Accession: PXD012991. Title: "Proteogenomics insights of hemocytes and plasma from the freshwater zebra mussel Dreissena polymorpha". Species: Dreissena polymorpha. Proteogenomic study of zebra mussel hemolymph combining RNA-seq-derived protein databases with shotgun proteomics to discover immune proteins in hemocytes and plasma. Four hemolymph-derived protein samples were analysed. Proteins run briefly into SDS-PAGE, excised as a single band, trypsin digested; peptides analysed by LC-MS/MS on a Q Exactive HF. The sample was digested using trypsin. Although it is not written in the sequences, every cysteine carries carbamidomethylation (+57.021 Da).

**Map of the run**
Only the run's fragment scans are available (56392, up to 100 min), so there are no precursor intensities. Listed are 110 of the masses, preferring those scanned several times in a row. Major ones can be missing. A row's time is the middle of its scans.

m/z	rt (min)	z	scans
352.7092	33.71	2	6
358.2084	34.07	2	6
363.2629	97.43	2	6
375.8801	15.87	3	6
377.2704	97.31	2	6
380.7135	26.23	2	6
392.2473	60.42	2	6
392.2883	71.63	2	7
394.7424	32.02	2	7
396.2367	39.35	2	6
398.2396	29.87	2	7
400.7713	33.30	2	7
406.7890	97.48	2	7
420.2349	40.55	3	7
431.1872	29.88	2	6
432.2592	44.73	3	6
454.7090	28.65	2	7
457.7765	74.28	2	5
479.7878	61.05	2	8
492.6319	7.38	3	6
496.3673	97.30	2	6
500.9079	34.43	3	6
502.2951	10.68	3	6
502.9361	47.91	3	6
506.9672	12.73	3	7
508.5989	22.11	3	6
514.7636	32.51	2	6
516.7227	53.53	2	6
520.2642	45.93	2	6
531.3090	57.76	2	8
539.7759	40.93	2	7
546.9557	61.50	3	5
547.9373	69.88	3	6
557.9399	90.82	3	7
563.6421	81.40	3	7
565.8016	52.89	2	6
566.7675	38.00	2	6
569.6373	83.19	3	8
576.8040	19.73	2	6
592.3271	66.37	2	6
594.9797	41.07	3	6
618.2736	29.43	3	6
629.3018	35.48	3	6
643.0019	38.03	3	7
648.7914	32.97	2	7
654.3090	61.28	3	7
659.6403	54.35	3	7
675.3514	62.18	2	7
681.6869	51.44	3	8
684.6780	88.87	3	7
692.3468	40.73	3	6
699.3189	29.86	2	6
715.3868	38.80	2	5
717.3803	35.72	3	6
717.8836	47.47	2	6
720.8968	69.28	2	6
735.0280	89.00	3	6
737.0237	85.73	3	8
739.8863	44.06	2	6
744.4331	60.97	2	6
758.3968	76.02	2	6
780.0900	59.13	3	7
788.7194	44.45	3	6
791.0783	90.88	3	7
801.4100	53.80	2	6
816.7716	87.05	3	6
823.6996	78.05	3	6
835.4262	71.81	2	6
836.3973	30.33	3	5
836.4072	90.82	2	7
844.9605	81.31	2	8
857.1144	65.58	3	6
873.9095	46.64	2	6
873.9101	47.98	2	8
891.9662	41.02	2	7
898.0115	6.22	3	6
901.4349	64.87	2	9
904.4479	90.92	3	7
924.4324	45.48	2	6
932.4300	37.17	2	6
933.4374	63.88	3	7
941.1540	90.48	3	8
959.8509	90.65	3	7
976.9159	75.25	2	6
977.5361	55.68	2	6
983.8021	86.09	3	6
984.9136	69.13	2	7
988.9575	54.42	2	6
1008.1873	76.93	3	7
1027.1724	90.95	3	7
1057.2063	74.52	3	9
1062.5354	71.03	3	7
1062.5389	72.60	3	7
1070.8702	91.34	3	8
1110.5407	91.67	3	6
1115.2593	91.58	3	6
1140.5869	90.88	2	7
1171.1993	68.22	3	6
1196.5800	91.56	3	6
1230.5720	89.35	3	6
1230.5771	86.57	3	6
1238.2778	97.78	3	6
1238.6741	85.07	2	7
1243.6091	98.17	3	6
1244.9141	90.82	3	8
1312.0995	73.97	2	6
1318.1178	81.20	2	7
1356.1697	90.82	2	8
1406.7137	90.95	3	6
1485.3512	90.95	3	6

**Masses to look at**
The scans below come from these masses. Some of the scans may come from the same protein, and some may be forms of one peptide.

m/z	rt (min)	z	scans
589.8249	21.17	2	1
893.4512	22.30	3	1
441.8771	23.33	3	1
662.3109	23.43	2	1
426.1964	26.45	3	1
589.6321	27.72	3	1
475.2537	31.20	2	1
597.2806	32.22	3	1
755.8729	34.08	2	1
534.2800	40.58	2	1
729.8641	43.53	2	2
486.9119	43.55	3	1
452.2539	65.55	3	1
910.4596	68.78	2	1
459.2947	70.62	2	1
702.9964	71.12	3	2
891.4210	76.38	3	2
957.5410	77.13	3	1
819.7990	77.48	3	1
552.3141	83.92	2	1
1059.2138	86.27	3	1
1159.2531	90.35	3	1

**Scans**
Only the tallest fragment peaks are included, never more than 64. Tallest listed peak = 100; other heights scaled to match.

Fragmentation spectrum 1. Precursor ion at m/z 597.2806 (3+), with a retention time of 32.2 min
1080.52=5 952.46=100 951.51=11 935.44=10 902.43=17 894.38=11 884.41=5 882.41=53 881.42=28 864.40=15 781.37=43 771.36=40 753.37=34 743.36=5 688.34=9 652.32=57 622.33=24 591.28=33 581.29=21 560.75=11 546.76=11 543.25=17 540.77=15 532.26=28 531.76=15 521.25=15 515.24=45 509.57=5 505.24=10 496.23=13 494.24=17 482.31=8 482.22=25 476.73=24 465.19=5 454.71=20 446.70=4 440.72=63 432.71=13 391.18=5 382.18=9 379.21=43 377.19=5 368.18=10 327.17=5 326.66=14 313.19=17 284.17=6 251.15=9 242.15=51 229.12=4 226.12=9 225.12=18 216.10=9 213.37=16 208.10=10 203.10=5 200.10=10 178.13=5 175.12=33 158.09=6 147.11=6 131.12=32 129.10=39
Ranking: {"LDEREAGHTEAVCFR": "confident, 99%"}
Source protein: Triosephosphate isomerase (DPMN_130330, A0A9D4H4Y6)
Annotated peaks: [(175.12, "y1"), (482.22, "y3"), (581.29, "y4"), (652.32, "y5"), (326.66, "y5^2"), (781.37, "y6"), (391.18, "y6^2"), (882.41, "y7"), (521.25, "y13^3"), (229.12, "b2"), (771.36, "b7"), (454.71, "b8^2"), (505.24, "b9^2"), (158.09, "y1-NH3"), (465.19, "y3-NH3"), (382.18, "y6-H2O^2"), (864.40, "y7-H2O"), (432.71, "y7-H2O^2"), (377.19, "b7-H2O^2"), (496.23, "b9-H2O^2"), (560.75, "b10-H2O^2"), (591.28, "precursor-H2O^3")]

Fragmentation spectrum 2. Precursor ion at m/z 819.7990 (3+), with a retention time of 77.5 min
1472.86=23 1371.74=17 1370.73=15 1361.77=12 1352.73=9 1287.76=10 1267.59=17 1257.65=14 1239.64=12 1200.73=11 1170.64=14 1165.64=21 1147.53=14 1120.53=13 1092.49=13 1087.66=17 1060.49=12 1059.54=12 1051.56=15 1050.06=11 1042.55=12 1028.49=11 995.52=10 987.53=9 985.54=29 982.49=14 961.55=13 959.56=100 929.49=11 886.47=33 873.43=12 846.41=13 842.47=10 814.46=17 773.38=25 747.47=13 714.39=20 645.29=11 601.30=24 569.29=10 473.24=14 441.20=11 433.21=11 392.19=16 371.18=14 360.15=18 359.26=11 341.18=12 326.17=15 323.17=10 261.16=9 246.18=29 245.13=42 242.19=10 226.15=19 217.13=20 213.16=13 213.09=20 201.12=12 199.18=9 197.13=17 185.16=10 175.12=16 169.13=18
Ranking: {"KPDIDGFLVGGASLKPDFIQIVK": "confident, 99%"}
Source protein: Triosephosphate isomerase (DPMN_130330, A0A9D4H4Y6)
Annotated peaks: [(246.18, "y2"), (359.26, "y3"), (747.47, "y6"), (959.56, "y8"), (1087.66, "y9"), (1200.73, "y10"), (1287.76, "y11"), (1472.86, "y14"), (226.15, "b2"), (341.18, "b3"), (569.29, "b5"), (773.38, "b7"), (886.47, "b8"), (985.54, "b9"), (1042.55, "b10"), (1257.65, "b13"), (1370.73, "b14"), (929.49, "b18^2"), (1050.06, "b20^2"), (323.17, "b3-H2O"), (1239.64, "b13-H2O"), (1352.73, "b14-H2O"), (185.16, "internal-LV-CO"), (201.12, "internal-SL"), (213.09, "internal-PD"), (213.16, "internal-LV"), (242.19, "internal-LK"), (261.16, "internal-FL"), (326.17, "internal-PDI"), (360.15, "internal-PDF"), (433.21, "internal-IDGF"), (441.20, "internal-PDID"), (473.24, "internal-PDFI"), (601.30, "internal-PDFIQ"), (645.29, "internal-PDIDGF"), (1371.74, "b14 13C")]

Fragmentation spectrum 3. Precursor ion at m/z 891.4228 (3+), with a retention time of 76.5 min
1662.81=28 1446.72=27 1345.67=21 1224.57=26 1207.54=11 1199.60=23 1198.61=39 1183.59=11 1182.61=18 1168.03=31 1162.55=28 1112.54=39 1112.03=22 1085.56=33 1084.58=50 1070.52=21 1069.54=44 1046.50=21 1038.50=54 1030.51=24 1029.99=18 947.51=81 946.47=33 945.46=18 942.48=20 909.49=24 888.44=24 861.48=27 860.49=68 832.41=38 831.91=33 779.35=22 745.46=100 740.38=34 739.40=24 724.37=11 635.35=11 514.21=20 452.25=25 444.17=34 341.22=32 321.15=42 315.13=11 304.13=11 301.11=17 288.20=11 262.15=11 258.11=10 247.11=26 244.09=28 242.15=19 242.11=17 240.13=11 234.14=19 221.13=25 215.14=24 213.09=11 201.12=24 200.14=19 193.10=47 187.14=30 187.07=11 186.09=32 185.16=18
Ranking: {"GAGYTFGQDISETFNHSN[Deamidated]GLTLVSR": "confident, 99%"}
Source protein: Serine/threonine-protein phosphatase (DPMN_025473, A0A9D4LR63)
Annotated peaks: [(262.15, "y2"), (745.46, "y7"), (860.49, "y8"), (947.51, "y9"), (1084.58, "y10"), (1198.61, "y11"), (1345.67, "y12"), (1446.72, "y13"), (1662.81, "y15"), (831.91, "y15^2"), (888.44, "y16^2"), (1038.50, "y19^2"), (1112.03, "y20^2"), (1162.55, "y21^2"), (186.09, "b3"), (1029.99, "y19-NH3^2"), (301.11, "internal-GQD"), (832.41, "y15^2 13C"), (1112.54, "y20^2 13C")]

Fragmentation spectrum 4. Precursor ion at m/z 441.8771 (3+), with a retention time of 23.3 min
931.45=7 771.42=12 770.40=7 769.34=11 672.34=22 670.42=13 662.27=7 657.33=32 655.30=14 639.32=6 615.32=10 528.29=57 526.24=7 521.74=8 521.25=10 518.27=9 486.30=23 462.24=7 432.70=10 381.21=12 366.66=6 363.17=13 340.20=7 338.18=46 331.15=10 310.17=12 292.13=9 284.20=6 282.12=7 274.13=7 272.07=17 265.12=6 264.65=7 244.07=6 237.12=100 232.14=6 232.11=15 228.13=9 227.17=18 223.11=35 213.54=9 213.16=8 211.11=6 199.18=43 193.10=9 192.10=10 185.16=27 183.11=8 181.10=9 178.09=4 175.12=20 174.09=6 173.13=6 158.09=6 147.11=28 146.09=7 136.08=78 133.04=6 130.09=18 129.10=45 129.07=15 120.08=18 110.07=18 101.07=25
Ranking: {"TYQCVGPHAYK": "confident, 99%"}
Source protein: NADH dehydrogenase [ubiquinone] 1 alpha subcomplex subunit 9, mitochondrial (DPMN_015307, A0A9D4N7I3)
Annotated peaks: [(147.11, "y1"), (310.17, "y2"), (381.21, "y3"), (518.27, "y4"), (615.32, "y5"), (672.34, "y6"), (771.42, "y7"), (931.45, "y8"), (265.12, "b2"), (129.10, "y1-H2O"), (130.09, "y1-NH3"), (521.74, "y9-NH3^2"), (237.12, "a2"), (363.17, "internal-GPHA"), (101.07, "Q immonium"), (110.07, "H immonium"), (133.04, "C(cam) immonium"), (136.08, "Y immonium")]

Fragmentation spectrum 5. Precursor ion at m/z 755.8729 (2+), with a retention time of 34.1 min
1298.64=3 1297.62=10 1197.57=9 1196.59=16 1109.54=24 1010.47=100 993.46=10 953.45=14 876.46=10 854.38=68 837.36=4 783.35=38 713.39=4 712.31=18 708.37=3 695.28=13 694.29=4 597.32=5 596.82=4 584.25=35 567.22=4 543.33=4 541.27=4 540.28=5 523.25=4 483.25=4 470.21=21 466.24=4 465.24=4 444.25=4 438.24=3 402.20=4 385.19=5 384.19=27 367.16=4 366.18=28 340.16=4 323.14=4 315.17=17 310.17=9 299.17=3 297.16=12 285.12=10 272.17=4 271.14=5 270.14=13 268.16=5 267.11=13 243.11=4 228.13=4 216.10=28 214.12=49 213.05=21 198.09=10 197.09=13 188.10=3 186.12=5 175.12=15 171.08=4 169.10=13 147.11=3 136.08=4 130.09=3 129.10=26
Ranking: {"VNTSVGVAAQNCYK": "confident, 99%"}
Source protein: Triosephosphate isomerase (DPMN_130330, A0A9D4H4Y6)
Annotated peaks: [(147.11, "y1"), (310.17, "y2"), (470.21, "y3"), (584.25, "y4"), (712.31, "y5"), (783.35, "y6"), (854.38, "y7"), (953.45, "y8"), (1010.47, "y9"), (1109.54, "y10"), (1196.59, "y11"), (1297.62, "y12"), (214.12, "b2"), (315.17, "b3"), (402.20, "b4"), (129.10, "y1-H2O"), (130.09, "y1-NH3"), (567.22, "y4-NH3"), (695.28, "y5-NH3"), (837.36, "y7-NH3"), (993.46, "y9-NH3"), (197.09, "b2-NH3"), (297.16, "b3-H2O"), (384.19, "b4-H2O"), (483.25, "b5-H2O"), (540.28, "b6-H2O"), (541.27, "b6-NH3"), (186.12, "a2"), (188.10, "internal-NT-CO"), (198.09, "internal-NT-H2O"), (216.10, "internal-NT"), (228.13, "internal-GVA"), (243.11, "internal-QN"), (271.14, "internal-AAQ"), (299.17, "internal-GVAA"), (385.19, "internal-AAQN"), (136.08, "Y immonium")]

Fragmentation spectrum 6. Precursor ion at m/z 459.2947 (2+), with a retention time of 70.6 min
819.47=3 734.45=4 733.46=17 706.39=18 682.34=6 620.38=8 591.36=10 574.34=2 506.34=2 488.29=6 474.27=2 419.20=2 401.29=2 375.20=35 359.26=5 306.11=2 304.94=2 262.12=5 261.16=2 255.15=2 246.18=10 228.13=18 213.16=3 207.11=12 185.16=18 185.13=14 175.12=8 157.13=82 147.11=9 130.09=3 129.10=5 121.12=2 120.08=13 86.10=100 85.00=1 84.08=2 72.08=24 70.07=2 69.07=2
Ranking: {"AILNFIVK": "confident, 99%"}
Source protein: procollagen-lysine 5-dioxygenase (DPMN_122866, A0A9D4JUV0)
Annotated peaks: [(147.11, "y1"), (246.18, "y2"), (359.26, "y3"), (506.34, "y4"), (620.38, "y5"), (733.46, "y6"), (185.13, "b2"), (129.10, "y1-H2O"), (130.09, "y1-NH3"), (157.13, "a2"), (185.16, "internal-IV-CO"), (213.16, "internal-IV"), (228.13, "internal-LN"), (261.16, "internal-FI"), (262.12, "internal-NF"), (375.20, "internal-LNF"), (474.27, "internal-NFIV"), (488.29, "internal-ILNF"), (72.08, "V immonium"), (84.08, "K-NH3 immonium"), (86.10, "L/I immonium"), (120.08, "F immonium")]

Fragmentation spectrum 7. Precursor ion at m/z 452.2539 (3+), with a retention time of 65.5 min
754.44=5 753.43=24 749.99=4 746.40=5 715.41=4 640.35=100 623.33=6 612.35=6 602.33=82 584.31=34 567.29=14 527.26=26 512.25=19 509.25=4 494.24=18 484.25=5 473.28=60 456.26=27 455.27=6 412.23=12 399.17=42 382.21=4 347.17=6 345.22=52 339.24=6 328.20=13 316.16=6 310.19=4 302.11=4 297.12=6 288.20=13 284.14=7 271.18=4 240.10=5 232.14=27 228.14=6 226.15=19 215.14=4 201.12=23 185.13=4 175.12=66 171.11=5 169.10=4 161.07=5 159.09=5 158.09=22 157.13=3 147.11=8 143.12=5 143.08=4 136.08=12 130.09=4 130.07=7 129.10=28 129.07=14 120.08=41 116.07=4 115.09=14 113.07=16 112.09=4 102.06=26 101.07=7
Ranking: {"KPWDLIEQGLR": "confident, 99%"}
Source protein: NADH dehydrogenase [ubiquinone] 1 beta subcomplex subunit 6 (DPMN_089876, A0A9D4QYL7)
Annotated peaks: [(175.12, "y1"), (288.20, "y2"), (345.22, "y3"), (473.28, "y4"), (602.33, "y5"), (715.41, "y6"), (226.15, "b2"), (412.23, "b3"), (527.26, "b4"), (640.35, "b5"), (753.43, "b6"), (158.09, "y1-NH3"), (271.18, "y2-NH3"), (328.20, "y3-NH3"), (455.27, "y4-H2O"), (456.26, "y4-NH3"), (584.31, "y5-H2O"), (509.25, "b4-H2O"), (612.35, "a5"), (143.12, "internal-GL-CO"), (171.11, "internal-GL"), (284.14, "internal-PW"), (302.11, "internal-WD"), (399.17, "internal-PWD"), (512.25, "internal-PWDL"), (101.07, "Q immonium"), (102.06, "E immonium"), (112.09, "R-NH3 immonium"), (159.09, "W immonium")]

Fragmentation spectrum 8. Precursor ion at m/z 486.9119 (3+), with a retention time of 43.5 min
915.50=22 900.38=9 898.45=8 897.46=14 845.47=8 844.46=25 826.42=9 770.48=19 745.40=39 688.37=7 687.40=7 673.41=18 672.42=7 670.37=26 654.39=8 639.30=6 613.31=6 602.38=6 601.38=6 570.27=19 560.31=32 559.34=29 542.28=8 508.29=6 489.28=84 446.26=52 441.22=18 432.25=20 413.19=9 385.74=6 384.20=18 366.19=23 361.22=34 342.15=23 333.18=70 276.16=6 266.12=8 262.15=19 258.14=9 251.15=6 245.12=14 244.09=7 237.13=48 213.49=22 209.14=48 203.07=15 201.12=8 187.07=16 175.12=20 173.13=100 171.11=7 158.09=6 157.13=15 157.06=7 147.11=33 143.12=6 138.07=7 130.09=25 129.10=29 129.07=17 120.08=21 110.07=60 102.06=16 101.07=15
Ranking: {"HVFGESDQLIGEK": "confident, 99%"}
Source protein: Triosephosphate isomerase (DPMN_130330, A0A9D4H4Y6)
Annotated peaks: [(147.11, "y1"), (276.16, "y2"), (333.18, "y3"), (446.26, "y4"), (559.34, "y5"), (687.40, "y6"), (237.13, "b2"), (384.20, "b3"), (441.22, "b4"), (570.27, "b5"), (900.38, "b8"), (129.10, "y1-H2O"), (130.09, "y1-NH3"), (258.14, "y2-H2O"), (670.37, "y6-NH3"), (366.19, "b3-H2O"), (209.14, "a2"), (143.12, "internal-IG-CO"), (171.11, "internal-IG"), (187.07, "internal-GE"), (203.07, "internal-SD"), (244.09, "internal-DQ"), (101.07, "Q immonium"), (102.06, "E immonium"), (110.07, "H immonium"), (120.08, "F immonium")]

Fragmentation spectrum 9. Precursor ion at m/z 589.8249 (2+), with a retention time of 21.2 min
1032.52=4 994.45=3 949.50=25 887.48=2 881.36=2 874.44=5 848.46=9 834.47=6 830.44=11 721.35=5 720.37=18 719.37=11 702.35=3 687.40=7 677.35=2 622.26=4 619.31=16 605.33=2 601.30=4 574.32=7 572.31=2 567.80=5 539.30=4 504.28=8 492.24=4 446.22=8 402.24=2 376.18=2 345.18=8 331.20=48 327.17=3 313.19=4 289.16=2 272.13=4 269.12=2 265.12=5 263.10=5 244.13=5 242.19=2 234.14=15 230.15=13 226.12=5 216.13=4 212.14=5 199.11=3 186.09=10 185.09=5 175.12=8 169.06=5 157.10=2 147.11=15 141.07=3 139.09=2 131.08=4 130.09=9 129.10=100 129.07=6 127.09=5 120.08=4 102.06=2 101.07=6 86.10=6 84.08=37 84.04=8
Ranking: {"TKDFLKDPSK": "confident, 99%"}
Source protein: Large ribosomal subunit protein uL10 (DPMN_072990, A0A9D4HA91)
Annotated peaks: [(147.11, "y1"), (234.14, "y2"), (331.20, "y3"), (446.22, "y4"), (574.32, "y5"), (687.40, "y6"), (834.47, "y7"), (949.50, "y8"), (539.30, "y9^2"), (230.15, "b2"), (345.18, "b3"), (492.24, "b4"), (605.33, "b5"), (848.46, "b7"), (129.10, "y1-H2O"), (130.09, "y1-NH3"), (216.13, "y2-H2O"), (313.19, "y3-H2O"), (212.14, "b2-H2O"), (327.17, "b3-H2O"), (830.44, "b7-H2O"), (157.10, "internal-PS-CO"), (185.09, "internal-PS"), (242.19, "internal-LK"), (244.13, "internal-KD"), (263.10, "internal-DF"), (376.18, "internal-DFL"), (504.28, "internal-KDFL"), (84.08, "K-NH3 immonium"), (86.10, "L/I immonium"), (120.08, "F immonium")]

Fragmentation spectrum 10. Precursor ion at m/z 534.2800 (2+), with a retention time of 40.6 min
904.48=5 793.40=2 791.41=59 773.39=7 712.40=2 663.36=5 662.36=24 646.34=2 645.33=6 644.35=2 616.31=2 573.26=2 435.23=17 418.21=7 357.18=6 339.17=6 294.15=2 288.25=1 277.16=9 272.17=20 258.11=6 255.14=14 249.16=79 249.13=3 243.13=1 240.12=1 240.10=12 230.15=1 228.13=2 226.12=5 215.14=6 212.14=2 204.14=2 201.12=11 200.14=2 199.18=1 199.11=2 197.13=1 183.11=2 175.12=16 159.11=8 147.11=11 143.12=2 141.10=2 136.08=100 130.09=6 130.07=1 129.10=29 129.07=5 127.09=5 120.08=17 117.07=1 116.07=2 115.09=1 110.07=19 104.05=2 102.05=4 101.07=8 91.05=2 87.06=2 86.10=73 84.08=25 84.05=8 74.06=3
Ranking: {"YIEQVYPR": "confident, 99%"}
Source protein: NADH dehydrogenase [ubiquinone] 1 beta subcomplex subunit 6 (DPMN_089876, A0A9D4QYL7)
Annotated peaks: [(175.12, "y1"), (272.17, "y2"), (435.23, "y3"), (662.36, "y5"), (791.41, "y6"), (904.48, "y7"), (277.16, "b2"), (255.14, "y2-NH3"), (418.21, "y3-NH3"), (645.33, "y5-NH3"), (773.39, "y6-H2O"), (249.16, "a2"), (200.14, "internal-QV-CO"), (215.14, "internal-IE-CO"), (228.13, "internal-QV"), (240.10, "internal-EQ-H2O"), (243.13, "internal-IE"), (258.11, "internal-EQ"), (339.17, "internal-EQV-H2O"), (357.18, "internal-EQV"), (84.05, "E-H2O immonium"), (86.10, "L/I immonium"), (101.07, "Q immonium"), (102.05, "E immonium"), (136.08, "Y immonium")]

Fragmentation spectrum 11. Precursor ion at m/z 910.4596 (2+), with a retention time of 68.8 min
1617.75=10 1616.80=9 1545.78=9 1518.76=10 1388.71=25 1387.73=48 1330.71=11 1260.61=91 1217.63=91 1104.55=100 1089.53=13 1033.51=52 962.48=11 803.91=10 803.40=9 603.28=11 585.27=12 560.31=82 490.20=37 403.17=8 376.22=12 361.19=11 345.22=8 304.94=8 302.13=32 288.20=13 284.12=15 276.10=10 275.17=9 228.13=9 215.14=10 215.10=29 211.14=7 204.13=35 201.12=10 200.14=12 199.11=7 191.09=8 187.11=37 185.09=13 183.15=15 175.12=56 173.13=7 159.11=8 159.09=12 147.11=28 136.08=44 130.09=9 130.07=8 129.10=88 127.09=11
Ranking: {"DVSMGIIAAMRDPSTAGK": "confident, 99%"}
Source protein: NADH dehydrogenase [ubiquinone] 1 alpha subcomplex subunit 9, mitochondrial (DPMN_015307, A0A9D4N7I3)
Annotated peaks: [(147.11, "y1"), (204.13, "y2"), (275.17, "y3"), (376.22, "y4"), (560.31, "y6"), (962.48, "y9"), (1033.51, "y10"), (1104.55, "y11"), (1217.63, "y12"), (1330.71, "y13"), (1387.73, "y14"), (1518.76, "y15"), (803.40, "y16^2"), (215.10, "b2"), (302.13, "b3"), (490.20, "b5"), (603.28, "b6"), (1260.61, "b12"), (129.10, "y1-H2O"), (130.09, "y1-NH3"), (284.12, "b3-H2O"), (585.27, "b6-H2O"), (187.11, "a2"), (185.09, "internal-PS"), (276.10, "internal-SMG")]

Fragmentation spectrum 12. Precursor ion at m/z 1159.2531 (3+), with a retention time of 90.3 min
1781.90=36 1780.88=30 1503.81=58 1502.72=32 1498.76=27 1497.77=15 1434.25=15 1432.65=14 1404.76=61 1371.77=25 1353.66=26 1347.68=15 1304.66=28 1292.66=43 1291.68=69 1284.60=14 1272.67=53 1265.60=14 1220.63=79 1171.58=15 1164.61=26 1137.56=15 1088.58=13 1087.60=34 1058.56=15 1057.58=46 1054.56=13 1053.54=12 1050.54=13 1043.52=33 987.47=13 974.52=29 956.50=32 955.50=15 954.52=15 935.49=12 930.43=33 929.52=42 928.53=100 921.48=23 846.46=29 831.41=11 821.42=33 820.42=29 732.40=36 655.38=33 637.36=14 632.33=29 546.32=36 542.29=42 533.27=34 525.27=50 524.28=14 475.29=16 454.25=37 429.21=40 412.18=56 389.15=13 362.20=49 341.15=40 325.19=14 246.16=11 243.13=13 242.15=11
Ranking: {"QTQAIIDCIQESDWGNIVIAYEPVWAIGTGK": "probable, 90%"}
Source protein: Triosephosphate isomerase (DPMN_130330, A0A9D4H4Y6)
Annotated peaks: [(362.20, "y4"), (475.29, "y5"), (546.32, "y6"), (732.40, "y7"), (928.53, "y9"), (1220.63, "y11"), (1291.68, "y12"), (1404.76, "y13"), (1503.81, "y14"), (1353.66, "y24^2"), (429.21, "b4"), (542.29, "b5"), (655.38, "b6"), (930.43, "b8"), (1043.52, "b9"), (1171.58, "b10"), (341.15, "b3-NH3"), (412.18, "b4-NH3"), (524.28, "b5-H2O"), (525.27, "b5-NH3"), (637.36, "b6-H2O"), (242.15, "internal-IQ"), (389.15, "internal-IDC"), (454.25, "internal-PVWA")]

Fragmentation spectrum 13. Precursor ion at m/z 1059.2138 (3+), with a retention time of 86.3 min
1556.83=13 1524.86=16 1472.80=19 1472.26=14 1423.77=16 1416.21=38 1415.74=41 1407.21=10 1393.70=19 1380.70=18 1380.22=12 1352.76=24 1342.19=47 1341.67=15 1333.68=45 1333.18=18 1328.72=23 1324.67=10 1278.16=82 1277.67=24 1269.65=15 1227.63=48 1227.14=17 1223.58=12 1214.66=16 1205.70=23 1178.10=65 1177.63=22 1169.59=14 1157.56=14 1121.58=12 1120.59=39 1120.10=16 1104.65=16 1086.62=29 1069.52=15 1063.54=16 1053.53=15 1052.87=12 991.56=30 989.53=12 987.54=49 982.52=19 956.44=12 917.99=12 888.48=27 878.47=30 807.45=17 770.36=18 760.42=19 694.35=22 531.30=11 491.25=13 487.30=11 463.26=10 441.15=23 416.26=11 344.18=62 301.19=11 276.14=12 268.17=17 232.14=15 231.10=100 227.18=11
Ranking: none found

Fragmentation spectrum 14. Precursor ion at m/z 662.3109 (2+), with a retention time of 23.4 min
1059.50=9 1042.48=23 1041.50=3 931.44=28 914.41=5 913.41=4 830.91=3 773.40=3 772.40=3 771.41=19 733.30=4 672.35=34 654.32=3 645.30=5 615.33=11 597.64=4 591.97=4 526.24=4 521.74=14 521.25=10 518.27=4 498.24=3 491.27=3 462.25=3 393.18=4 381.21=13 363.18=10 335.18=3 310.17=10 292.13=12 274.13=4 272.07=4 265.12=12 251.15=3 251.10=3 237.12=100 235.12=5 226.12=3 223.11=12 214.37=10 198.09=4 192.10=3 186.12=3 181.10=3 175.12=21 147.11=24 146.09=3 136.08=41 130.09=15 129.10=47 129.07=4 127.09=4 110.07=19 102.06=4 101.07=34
The same neutral mass as scan 4, in a different charge state and at about the same time. Shared peaks include that scan's y1, y2, y3, y4, y5, y6, y7 and y8.
Ranking: {"TYQCVGPHAYK": "confident, 99%"}
Source protein: NADH dehydrogenase [ubiquinone] 1 alpha subcomplex subunit 9, mitochondrial (DPMN_015307, A0A9D4N7I3)
Annotated peaks: [(147.11, "y1"), (310.17, "y2"), (381.21, "y3"), (518.27, "y4"), (615.33, "y5"), (672.35, "y6"), (771.41, "y7"), (931.44, "y8"), (1059.50, "y9"), (265.12, "b2"), (393.18, "b3"), (129.10, "y1-H2O"), (130.09, "y1-NH3"), (1042.48, "y9-NH3"), (521.74, "y9-NH3^2"), (237.12, "a2"), (235.12, "internal-PH"), (363.18, "internal-GPHA"), (101.07, "Q immonium"), (110.07, "H immonium"), (136.08, "Y immonium")]

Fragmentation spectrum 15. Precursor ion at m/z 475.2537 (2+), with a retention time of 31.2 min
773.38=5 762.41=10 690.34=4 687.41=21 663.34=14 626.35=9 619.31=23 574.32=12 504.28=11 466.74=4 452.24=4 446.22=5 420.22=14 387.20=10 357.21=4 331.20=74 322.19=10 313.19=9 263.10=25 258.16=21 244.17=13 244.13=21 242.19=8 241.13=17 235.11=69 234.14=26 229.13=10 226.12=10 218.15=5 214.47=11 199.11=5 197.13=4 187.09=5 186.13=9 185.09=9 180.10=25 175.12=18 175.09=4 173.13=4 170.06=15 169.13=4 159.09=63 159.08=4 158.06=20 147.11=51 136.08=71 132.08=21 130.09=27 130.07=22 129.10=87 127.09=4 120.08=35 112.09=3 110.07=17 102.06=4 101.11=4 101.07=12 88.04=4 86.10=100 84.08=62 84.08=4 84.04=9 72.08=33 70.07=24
Relative to scan 9, this peptide measures about 229.14 Da lighter. The peaks in common include scan 9's y1, y2, y3, y4, y5 and y6. Moved by the same mass: that scan's b4 to 263.10 (b2 here), b7 to 619.31 (b5 here).
Ranking: {"DFLKDPSK": "confident, 99%"}
Source protein: Large ribosomal subunit protein uL10 (DPMN_072990, A0A9D4HA91)
Annotated peaks: [(147.11, "y1"), (234.14, "y2"), (331.20, "y3"), (446.22, "y4"), (574.32, "y5"), (687.41, "y6"), (263.10, "b2"), (504.28, "b4"), (619.31, "b5"), (129.10, "y1-H2O"), (130.09, "y1-NH3"), (313.19, "y3-H2O"), (244.13, "b4-NH3^2"), (88.04, "a1"), (235.11, "a2"), (466.74, "precursor-NH3^2"), (185.09, "internal-PS"), (242.19, "internal-LK"), (357.21, "internal-LKD"), (70.07, "P immonium"), (84.08, "K-NH3 immonium"), (86.10, "L/I immonium"), (101.11, "K immonium"), (120.08, "F immonium")]

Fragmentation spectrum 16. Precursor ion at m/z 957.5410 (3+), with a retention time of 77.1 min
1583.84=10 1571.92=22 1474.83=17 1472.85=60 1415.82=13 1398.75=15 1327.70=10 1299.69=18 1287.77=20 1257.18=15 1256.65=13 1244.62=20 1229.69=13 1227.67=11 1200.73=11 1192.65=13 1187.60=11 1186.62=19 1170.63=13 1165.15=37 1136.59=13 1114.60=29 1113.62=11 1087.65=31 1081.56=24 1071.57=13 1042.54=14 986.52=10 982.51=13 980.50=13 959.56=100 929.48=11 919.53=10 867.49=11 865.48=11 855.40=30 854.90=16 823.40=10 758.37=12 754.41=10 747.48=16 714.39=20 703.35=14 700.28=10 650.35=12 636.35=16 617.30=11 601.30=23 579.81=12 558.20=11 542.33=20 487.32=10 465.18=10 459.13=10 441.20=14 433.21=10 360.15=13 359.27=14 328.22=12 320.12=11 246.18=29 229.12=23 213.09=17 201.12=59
Against scan 2, this peptide measures about 413.23 Da heavier. The peaks in common include that scan's y2, y3, y6, y8, y9, y10, y11 and y14. Moved by the same mass: that scan's b3 to 754.41 (b7 here), b5 to 982.51 (b9 here), b7 to 1186.62 (b11 here), b8 to 1299.69 (b12 here), b9 to 1398.75 (b13 here).
Ranking: {"DLGKKPDIDGFLVGGASLKPDFIQIVK": "confident, 99%"}
Source protein: Triosephosphate isomerase (DPMN_130330, A0A9D4H4Y6)
Annotated peaks: [(246.18, "y2"), (359.27, "y3"), (487.32, "y4"), (747.48, "y6"), (959.56, "y8"), (1087.65, "y9"), (1200.73, "y10"), (1287.77, "y11"), (1415.82, "y13"), (1472.85, "y14"), (1571.92, "y15"), (1165.15, "y22^2"), (229.12, "b2"), (542.33, "b5"), (754.41, "b7"), (867.49, "b8"), (982.51, "b9"), (1186.62, "b11"), (1299.69, "b12"), (650.35, "b12^2"), (1398.75, "b13"), (1583.84, "b16"), (1192.65, "b23^2"), (201.12, "a2"), (213.09, "internal-PD"), (320.12, "internal-DGF"), (360.15, "internal-PDF"), (433.21, "internal-IDGF"), (441.20, "internal-PDID"), (601.30, "internal-PDFIQ")]

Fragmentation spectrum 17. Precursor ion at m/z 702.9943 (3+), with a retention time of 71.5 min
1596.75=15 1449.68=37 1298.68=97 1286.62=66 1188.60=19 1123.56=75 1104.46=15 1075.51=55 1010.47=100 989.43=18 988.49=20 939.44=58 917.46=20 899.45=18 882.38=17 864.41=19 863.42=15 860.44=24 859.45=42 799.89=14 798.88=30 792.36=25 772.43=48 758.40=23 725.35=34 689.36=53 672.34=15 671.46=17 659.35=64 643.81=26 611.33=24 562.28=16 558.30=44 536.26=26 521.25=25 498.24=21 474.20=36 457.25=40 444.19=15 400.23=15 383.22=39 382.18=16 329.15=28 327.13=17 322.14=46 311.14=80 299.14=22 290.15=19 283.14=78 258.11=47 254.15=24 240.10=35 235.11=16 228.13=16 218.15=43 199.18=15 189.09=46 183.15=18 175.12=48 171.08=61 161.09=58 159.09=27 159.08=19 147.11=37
Ranking: unassigned

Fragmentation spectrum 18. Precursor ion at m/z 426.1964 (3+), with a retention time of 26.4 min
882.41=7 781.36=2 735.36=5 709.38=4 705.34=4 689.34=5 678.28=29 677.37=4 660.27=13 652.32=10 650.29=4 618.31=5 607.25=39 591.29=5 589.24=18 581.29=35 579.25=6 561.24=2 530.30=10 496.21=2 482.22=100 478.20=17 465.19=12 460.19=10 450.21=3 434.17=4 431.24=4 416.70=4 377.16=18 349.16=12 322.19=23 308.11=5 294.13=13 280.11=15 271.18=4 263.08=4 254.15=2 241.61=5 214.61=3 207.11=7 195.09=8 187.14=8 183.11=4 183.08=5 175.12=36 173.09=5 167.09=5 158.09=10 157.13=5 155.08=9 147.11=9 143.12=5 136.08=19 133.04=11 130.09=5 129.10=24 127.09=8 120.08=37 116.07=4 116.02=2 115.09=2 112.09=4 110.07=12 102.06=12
Compared with scan 1, this peptide measures about 513.25 Da lighter. The peaks in common include that scan's y1, y3, y4, y5, y6 and y7.
Ranking: {"EAGHTEAVCFR": "confident, 99%"}
Source protein: Triosephosphate isomerase (DPMN_130330, A0A9D4H4Y6)
Annotated peaks: [(175.12, "y1"), (322.19, "y2"), (482.22, "y3"), (241.61, "y3^2"), (581.29, "y4"), (652.32, "y5"), (781.36, "y6"), (882.41, "y7"), (496.21, "b5"), (478.20, "b9^2"), (158.09, "y1-NH3"), (465.19, "y3-NH3"), (183.08, "b2-H2O"), (377.16, "b4-H2O"), (607.25, "b6-H2O"), (678.28, "b7-H2O"), (102.06, "a1"), (173.09, "a2"), (167.09, "internal-GH-CO"), (195.09, "internal-GH"), (280.11, "internal-CF-CO"), (308.11, "internal-CF"), (110.07, "H immonium"), (112.09, "R-NH3 immonium"), (120.08, "F immonium"), (133.04, "C(cam) immonium")]

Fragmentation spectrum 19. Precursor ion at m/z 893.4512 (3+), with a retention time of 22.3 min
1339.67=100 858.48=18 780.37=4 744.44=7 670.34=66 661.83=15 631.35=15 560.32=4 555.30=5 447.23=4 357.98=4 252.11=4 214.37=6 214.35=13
Ranking: no confident match

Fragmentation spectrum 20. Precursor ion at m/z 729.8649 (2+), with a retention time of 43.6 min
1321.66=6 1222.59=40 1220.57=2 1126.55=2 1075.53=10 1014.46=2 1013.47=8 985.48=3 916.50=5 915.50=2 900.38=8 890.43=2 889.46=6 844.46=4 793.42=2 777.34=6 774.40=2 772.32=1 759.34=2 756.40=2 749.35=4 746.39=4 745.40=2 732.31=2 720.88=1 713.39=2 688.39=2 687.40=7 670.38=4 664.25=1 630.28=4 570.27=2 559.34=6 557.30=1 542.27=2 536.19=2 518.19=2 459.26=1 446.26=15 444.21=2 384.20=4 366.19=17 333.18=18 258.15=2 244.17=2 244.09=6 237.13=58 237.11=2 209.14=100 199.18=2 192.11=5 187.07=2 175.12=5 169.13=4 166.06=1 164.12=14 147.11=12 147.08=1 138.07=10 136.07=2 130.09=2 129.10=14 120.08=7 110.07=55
The same neutral mass as scan 8, at another charge and at about the same time. Recurring here: that scan's b3, b5, b8, y1, y3, y4, y5 and y6.
Ranking: {"HVFGESDQLIGEK": "confident, 99%"}
Source protein: Triosephosphate isomerase (DPMN_130330, A0A9D4H4Y6)
Annotated peaks: [(147.11, "y1"), (333.18, "y3"), (446.26, "y4"), (559.34, "y5"), (687.40, "y6"), (889.46, "y8"), (1075.53, "y10"), (1222.59, "y11"), (1321.66, "y12"), (237.13, "b2"), (384.20, "b3"), (570.27, "b5"), (772.32, "b7"), (900.38, "b8"), (1013.47, "b9"), (1126.55, "b10"), (129.10, "y1-H2O"), (130.09, "y1-NH3"), (258.15, "y2-H2O"), (670.38, "y6-NH3"), (366.19, "b3-H2O"), (209.14, "a2"), (542.27, "a5"), (985.48, "a9"), (187.07, "internal-GE"), (244.09, "internal-DQ"), (110.07, "H immonium"), (120.08, "F immonium")]

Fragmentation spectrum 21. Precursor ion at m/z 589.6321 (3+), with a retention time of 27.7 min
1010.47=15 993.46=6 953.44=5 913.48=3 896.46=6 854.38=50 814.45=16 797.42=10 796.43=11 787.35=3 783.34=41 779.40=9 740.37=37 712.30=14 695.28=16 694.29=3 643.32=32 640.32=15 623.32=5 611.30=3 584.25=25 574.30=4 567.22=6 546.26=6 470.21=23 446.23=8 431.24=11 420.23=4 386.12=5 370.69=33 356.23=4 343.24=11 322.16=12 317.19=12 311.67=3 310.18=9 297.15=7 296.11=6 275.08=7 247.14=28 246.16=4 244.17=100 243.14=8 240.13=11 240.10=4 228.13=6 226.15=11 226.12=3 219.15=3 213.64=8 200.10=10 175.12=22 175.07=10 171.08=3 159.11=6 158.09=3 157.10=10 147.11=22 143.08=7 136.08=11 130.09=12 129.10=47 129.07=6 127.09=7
Relative to scan 5, this peptide measures about 256.14 Da heavier. Shared peaks include that scan's y1, y2, y3, y4, y6, y7, y8 and y9.
Ranking: {"QKVNTSVGVAAQNCYK": "confident, 99%"}
Source protein: Triosephosphate isomerase (DPMN_130330, A0A9D4H4Y6)
Annotated peaks: [(147.11, "y1"), (310.18, "y2"), (470.21, "y3"), (584.25, "y4"), (783.34, "y6"), (854.38, "y7"), (953.44, "y8"), (1010.47, "y9"), (356.23, "b3"), (814.45, "b8"), (129.10, "y1-H2O"), (130.09, "y1-NH3"), (567.22, "y4-NH3"), (695.28, "y5-NH3"), (240.13, "b2-NH3"), (796.43, "b8-H2O"), (797.42, "b8-NH3"), (228.13, "internal-GVA"), (136.08, "Y immonium")]

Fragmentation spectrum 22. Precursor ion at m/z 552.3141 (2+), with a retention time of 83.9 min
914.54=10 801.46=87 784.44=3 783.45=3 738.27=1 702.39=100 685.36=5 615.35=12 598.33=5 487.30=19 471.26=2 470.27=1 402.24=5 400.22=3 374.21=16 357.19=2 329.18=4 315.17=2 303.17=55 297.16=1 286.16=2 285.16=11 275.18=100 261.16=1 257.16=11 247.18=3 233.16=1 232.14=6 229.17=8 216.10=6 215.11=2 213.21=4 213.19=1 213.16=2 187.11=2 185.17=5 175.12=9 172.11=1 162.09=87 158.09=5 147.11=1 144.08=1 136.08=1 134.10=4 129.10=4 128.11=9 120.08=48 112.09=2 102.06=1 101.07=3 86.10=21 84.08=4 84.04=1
Ranking: unknown

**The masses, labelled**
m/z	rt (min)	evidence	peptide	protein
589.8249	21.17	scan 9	TKDFLKDPSK	Large ribosomal subunit protein uL10 (A0A9D4HA91)
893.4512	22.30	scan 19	no label	-
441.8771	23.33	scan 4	TYQCVGPHAYK	NADH dehydrogenase [ubiquinone] 1 alpha subcomplex subunit 9, mitochondrial (A0A9D4N7I3)
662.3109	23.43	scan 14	TYQCVGPHAYK	NADH dehydrogenase [ubiquinone] 1 alpha subcomplex subunit 9, mitochondrial (A0A9D4N7I3)
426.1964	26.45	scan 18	EAGHTEAVCFR	Triosephosphate isomerase (A0A9D4H4Y6)
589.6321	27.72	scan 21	QKVNTSVGVAAQNCYK	Triosephosphate isomerase (A0A9D4H4Y6)
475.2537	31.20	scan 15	DFLKDPSK	Large ribosomal subunit protein uL10 (A0A9D4HA91)
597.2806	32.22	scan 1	LDEREAGHTEAVCFR	Triosephosphate isomerase (A0A9D4H4Y6)
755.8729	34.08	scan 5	VNTSVGVAAQNCYK	Triosephosphate isomerase (A0A9D4H4Y6)
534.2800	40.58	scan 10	YIEQVYPR	NADH dehydrogenase [ubiquinone] 1 beta subcomplex subunit 6 (A0A9D4QYL7)
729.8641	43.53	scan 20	HVFGESDQLIGEK	Triosephosphate isomerase (A0A9D4H4Y6)
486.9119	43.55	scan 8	HVFGESDQLIGEK	Triosephosphate isomerase (A0A9D4H4Y6)
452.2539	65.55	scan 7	KPWDLIEQGLR	NADH dehydrogenase [ubiquinone] 1 beta subcomplex subunit 6 (A0A9D4QYL7)
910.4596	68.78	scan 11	DVSMGIIAAMRDPSTAGK	NADH dehydrogenase [ubiquinone] 1 alpha subcomplex subunit 9, mitochondrial (A0A9D4N7I3)
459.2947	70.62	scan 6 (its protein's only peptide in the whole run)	AILNFIVK	procollagen-lysine 5-dioxygenase (A0A9D4JUV0) (rests on one peptide)
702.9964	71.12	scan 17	no label	-
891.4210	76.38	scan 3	GAGYTFGQDISETFNHSN[Deamidated]GLTLVSR	Serine/threonine-protein phosphatase (A0A9D4LR63)
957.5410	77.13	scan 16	DLGKKPDIDGFLVGGASLKPDFIQIVK	Triosephosphate isomerase (A0A9D4H4Y6)
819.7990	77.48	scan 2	KPDIDGFLVGGASLKPDFIQIVK	Triosephosphate isomerase (A0A9D4H4Y6)
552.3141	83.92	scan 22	no label	-
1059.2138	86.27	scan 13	no label	-
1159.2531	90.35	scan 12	QTQAIIDCIQESDWGNIVIAYEPVWAIGTGK	Triosephosphate isomerase (A0A9D4H4Y6)

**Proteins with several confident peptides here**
- Scans 1, 2, 5, 8, 12, 16, 18, 20 and 21: 8 peptides of Triosephosphate isomerase (DPMN_130330, A0A9D4H4Y6). These scans cover residues 54-69, 101-113, 132-177 and 222-248 of its 251 residues.
- Scans 4, 11 and 14: 2 peptides of NADH dehydrogenase [ubiquinone] 1 alpha subcomplex subunit 9, mitochondrial (DPMN_015307, A0A9D4N7I3). These scans cover residues 252-280 of its 398 residues.
- Scans 7 and 10: 2 peptides of NADH dehydrogenase [ubiquinone] 1 beta subcomplex subunit 6 (DPMN_089876, A0A9D4QYL7). These scans cover residues 92-99 and 108-118 of its 200 residues.
- Scans 9 and 15: 2 peptides of Large ribosomal subunit protein uL10 (DPMN_072990, A0A9D4HA91). These scans cover residues 89-98 of its 140 residues.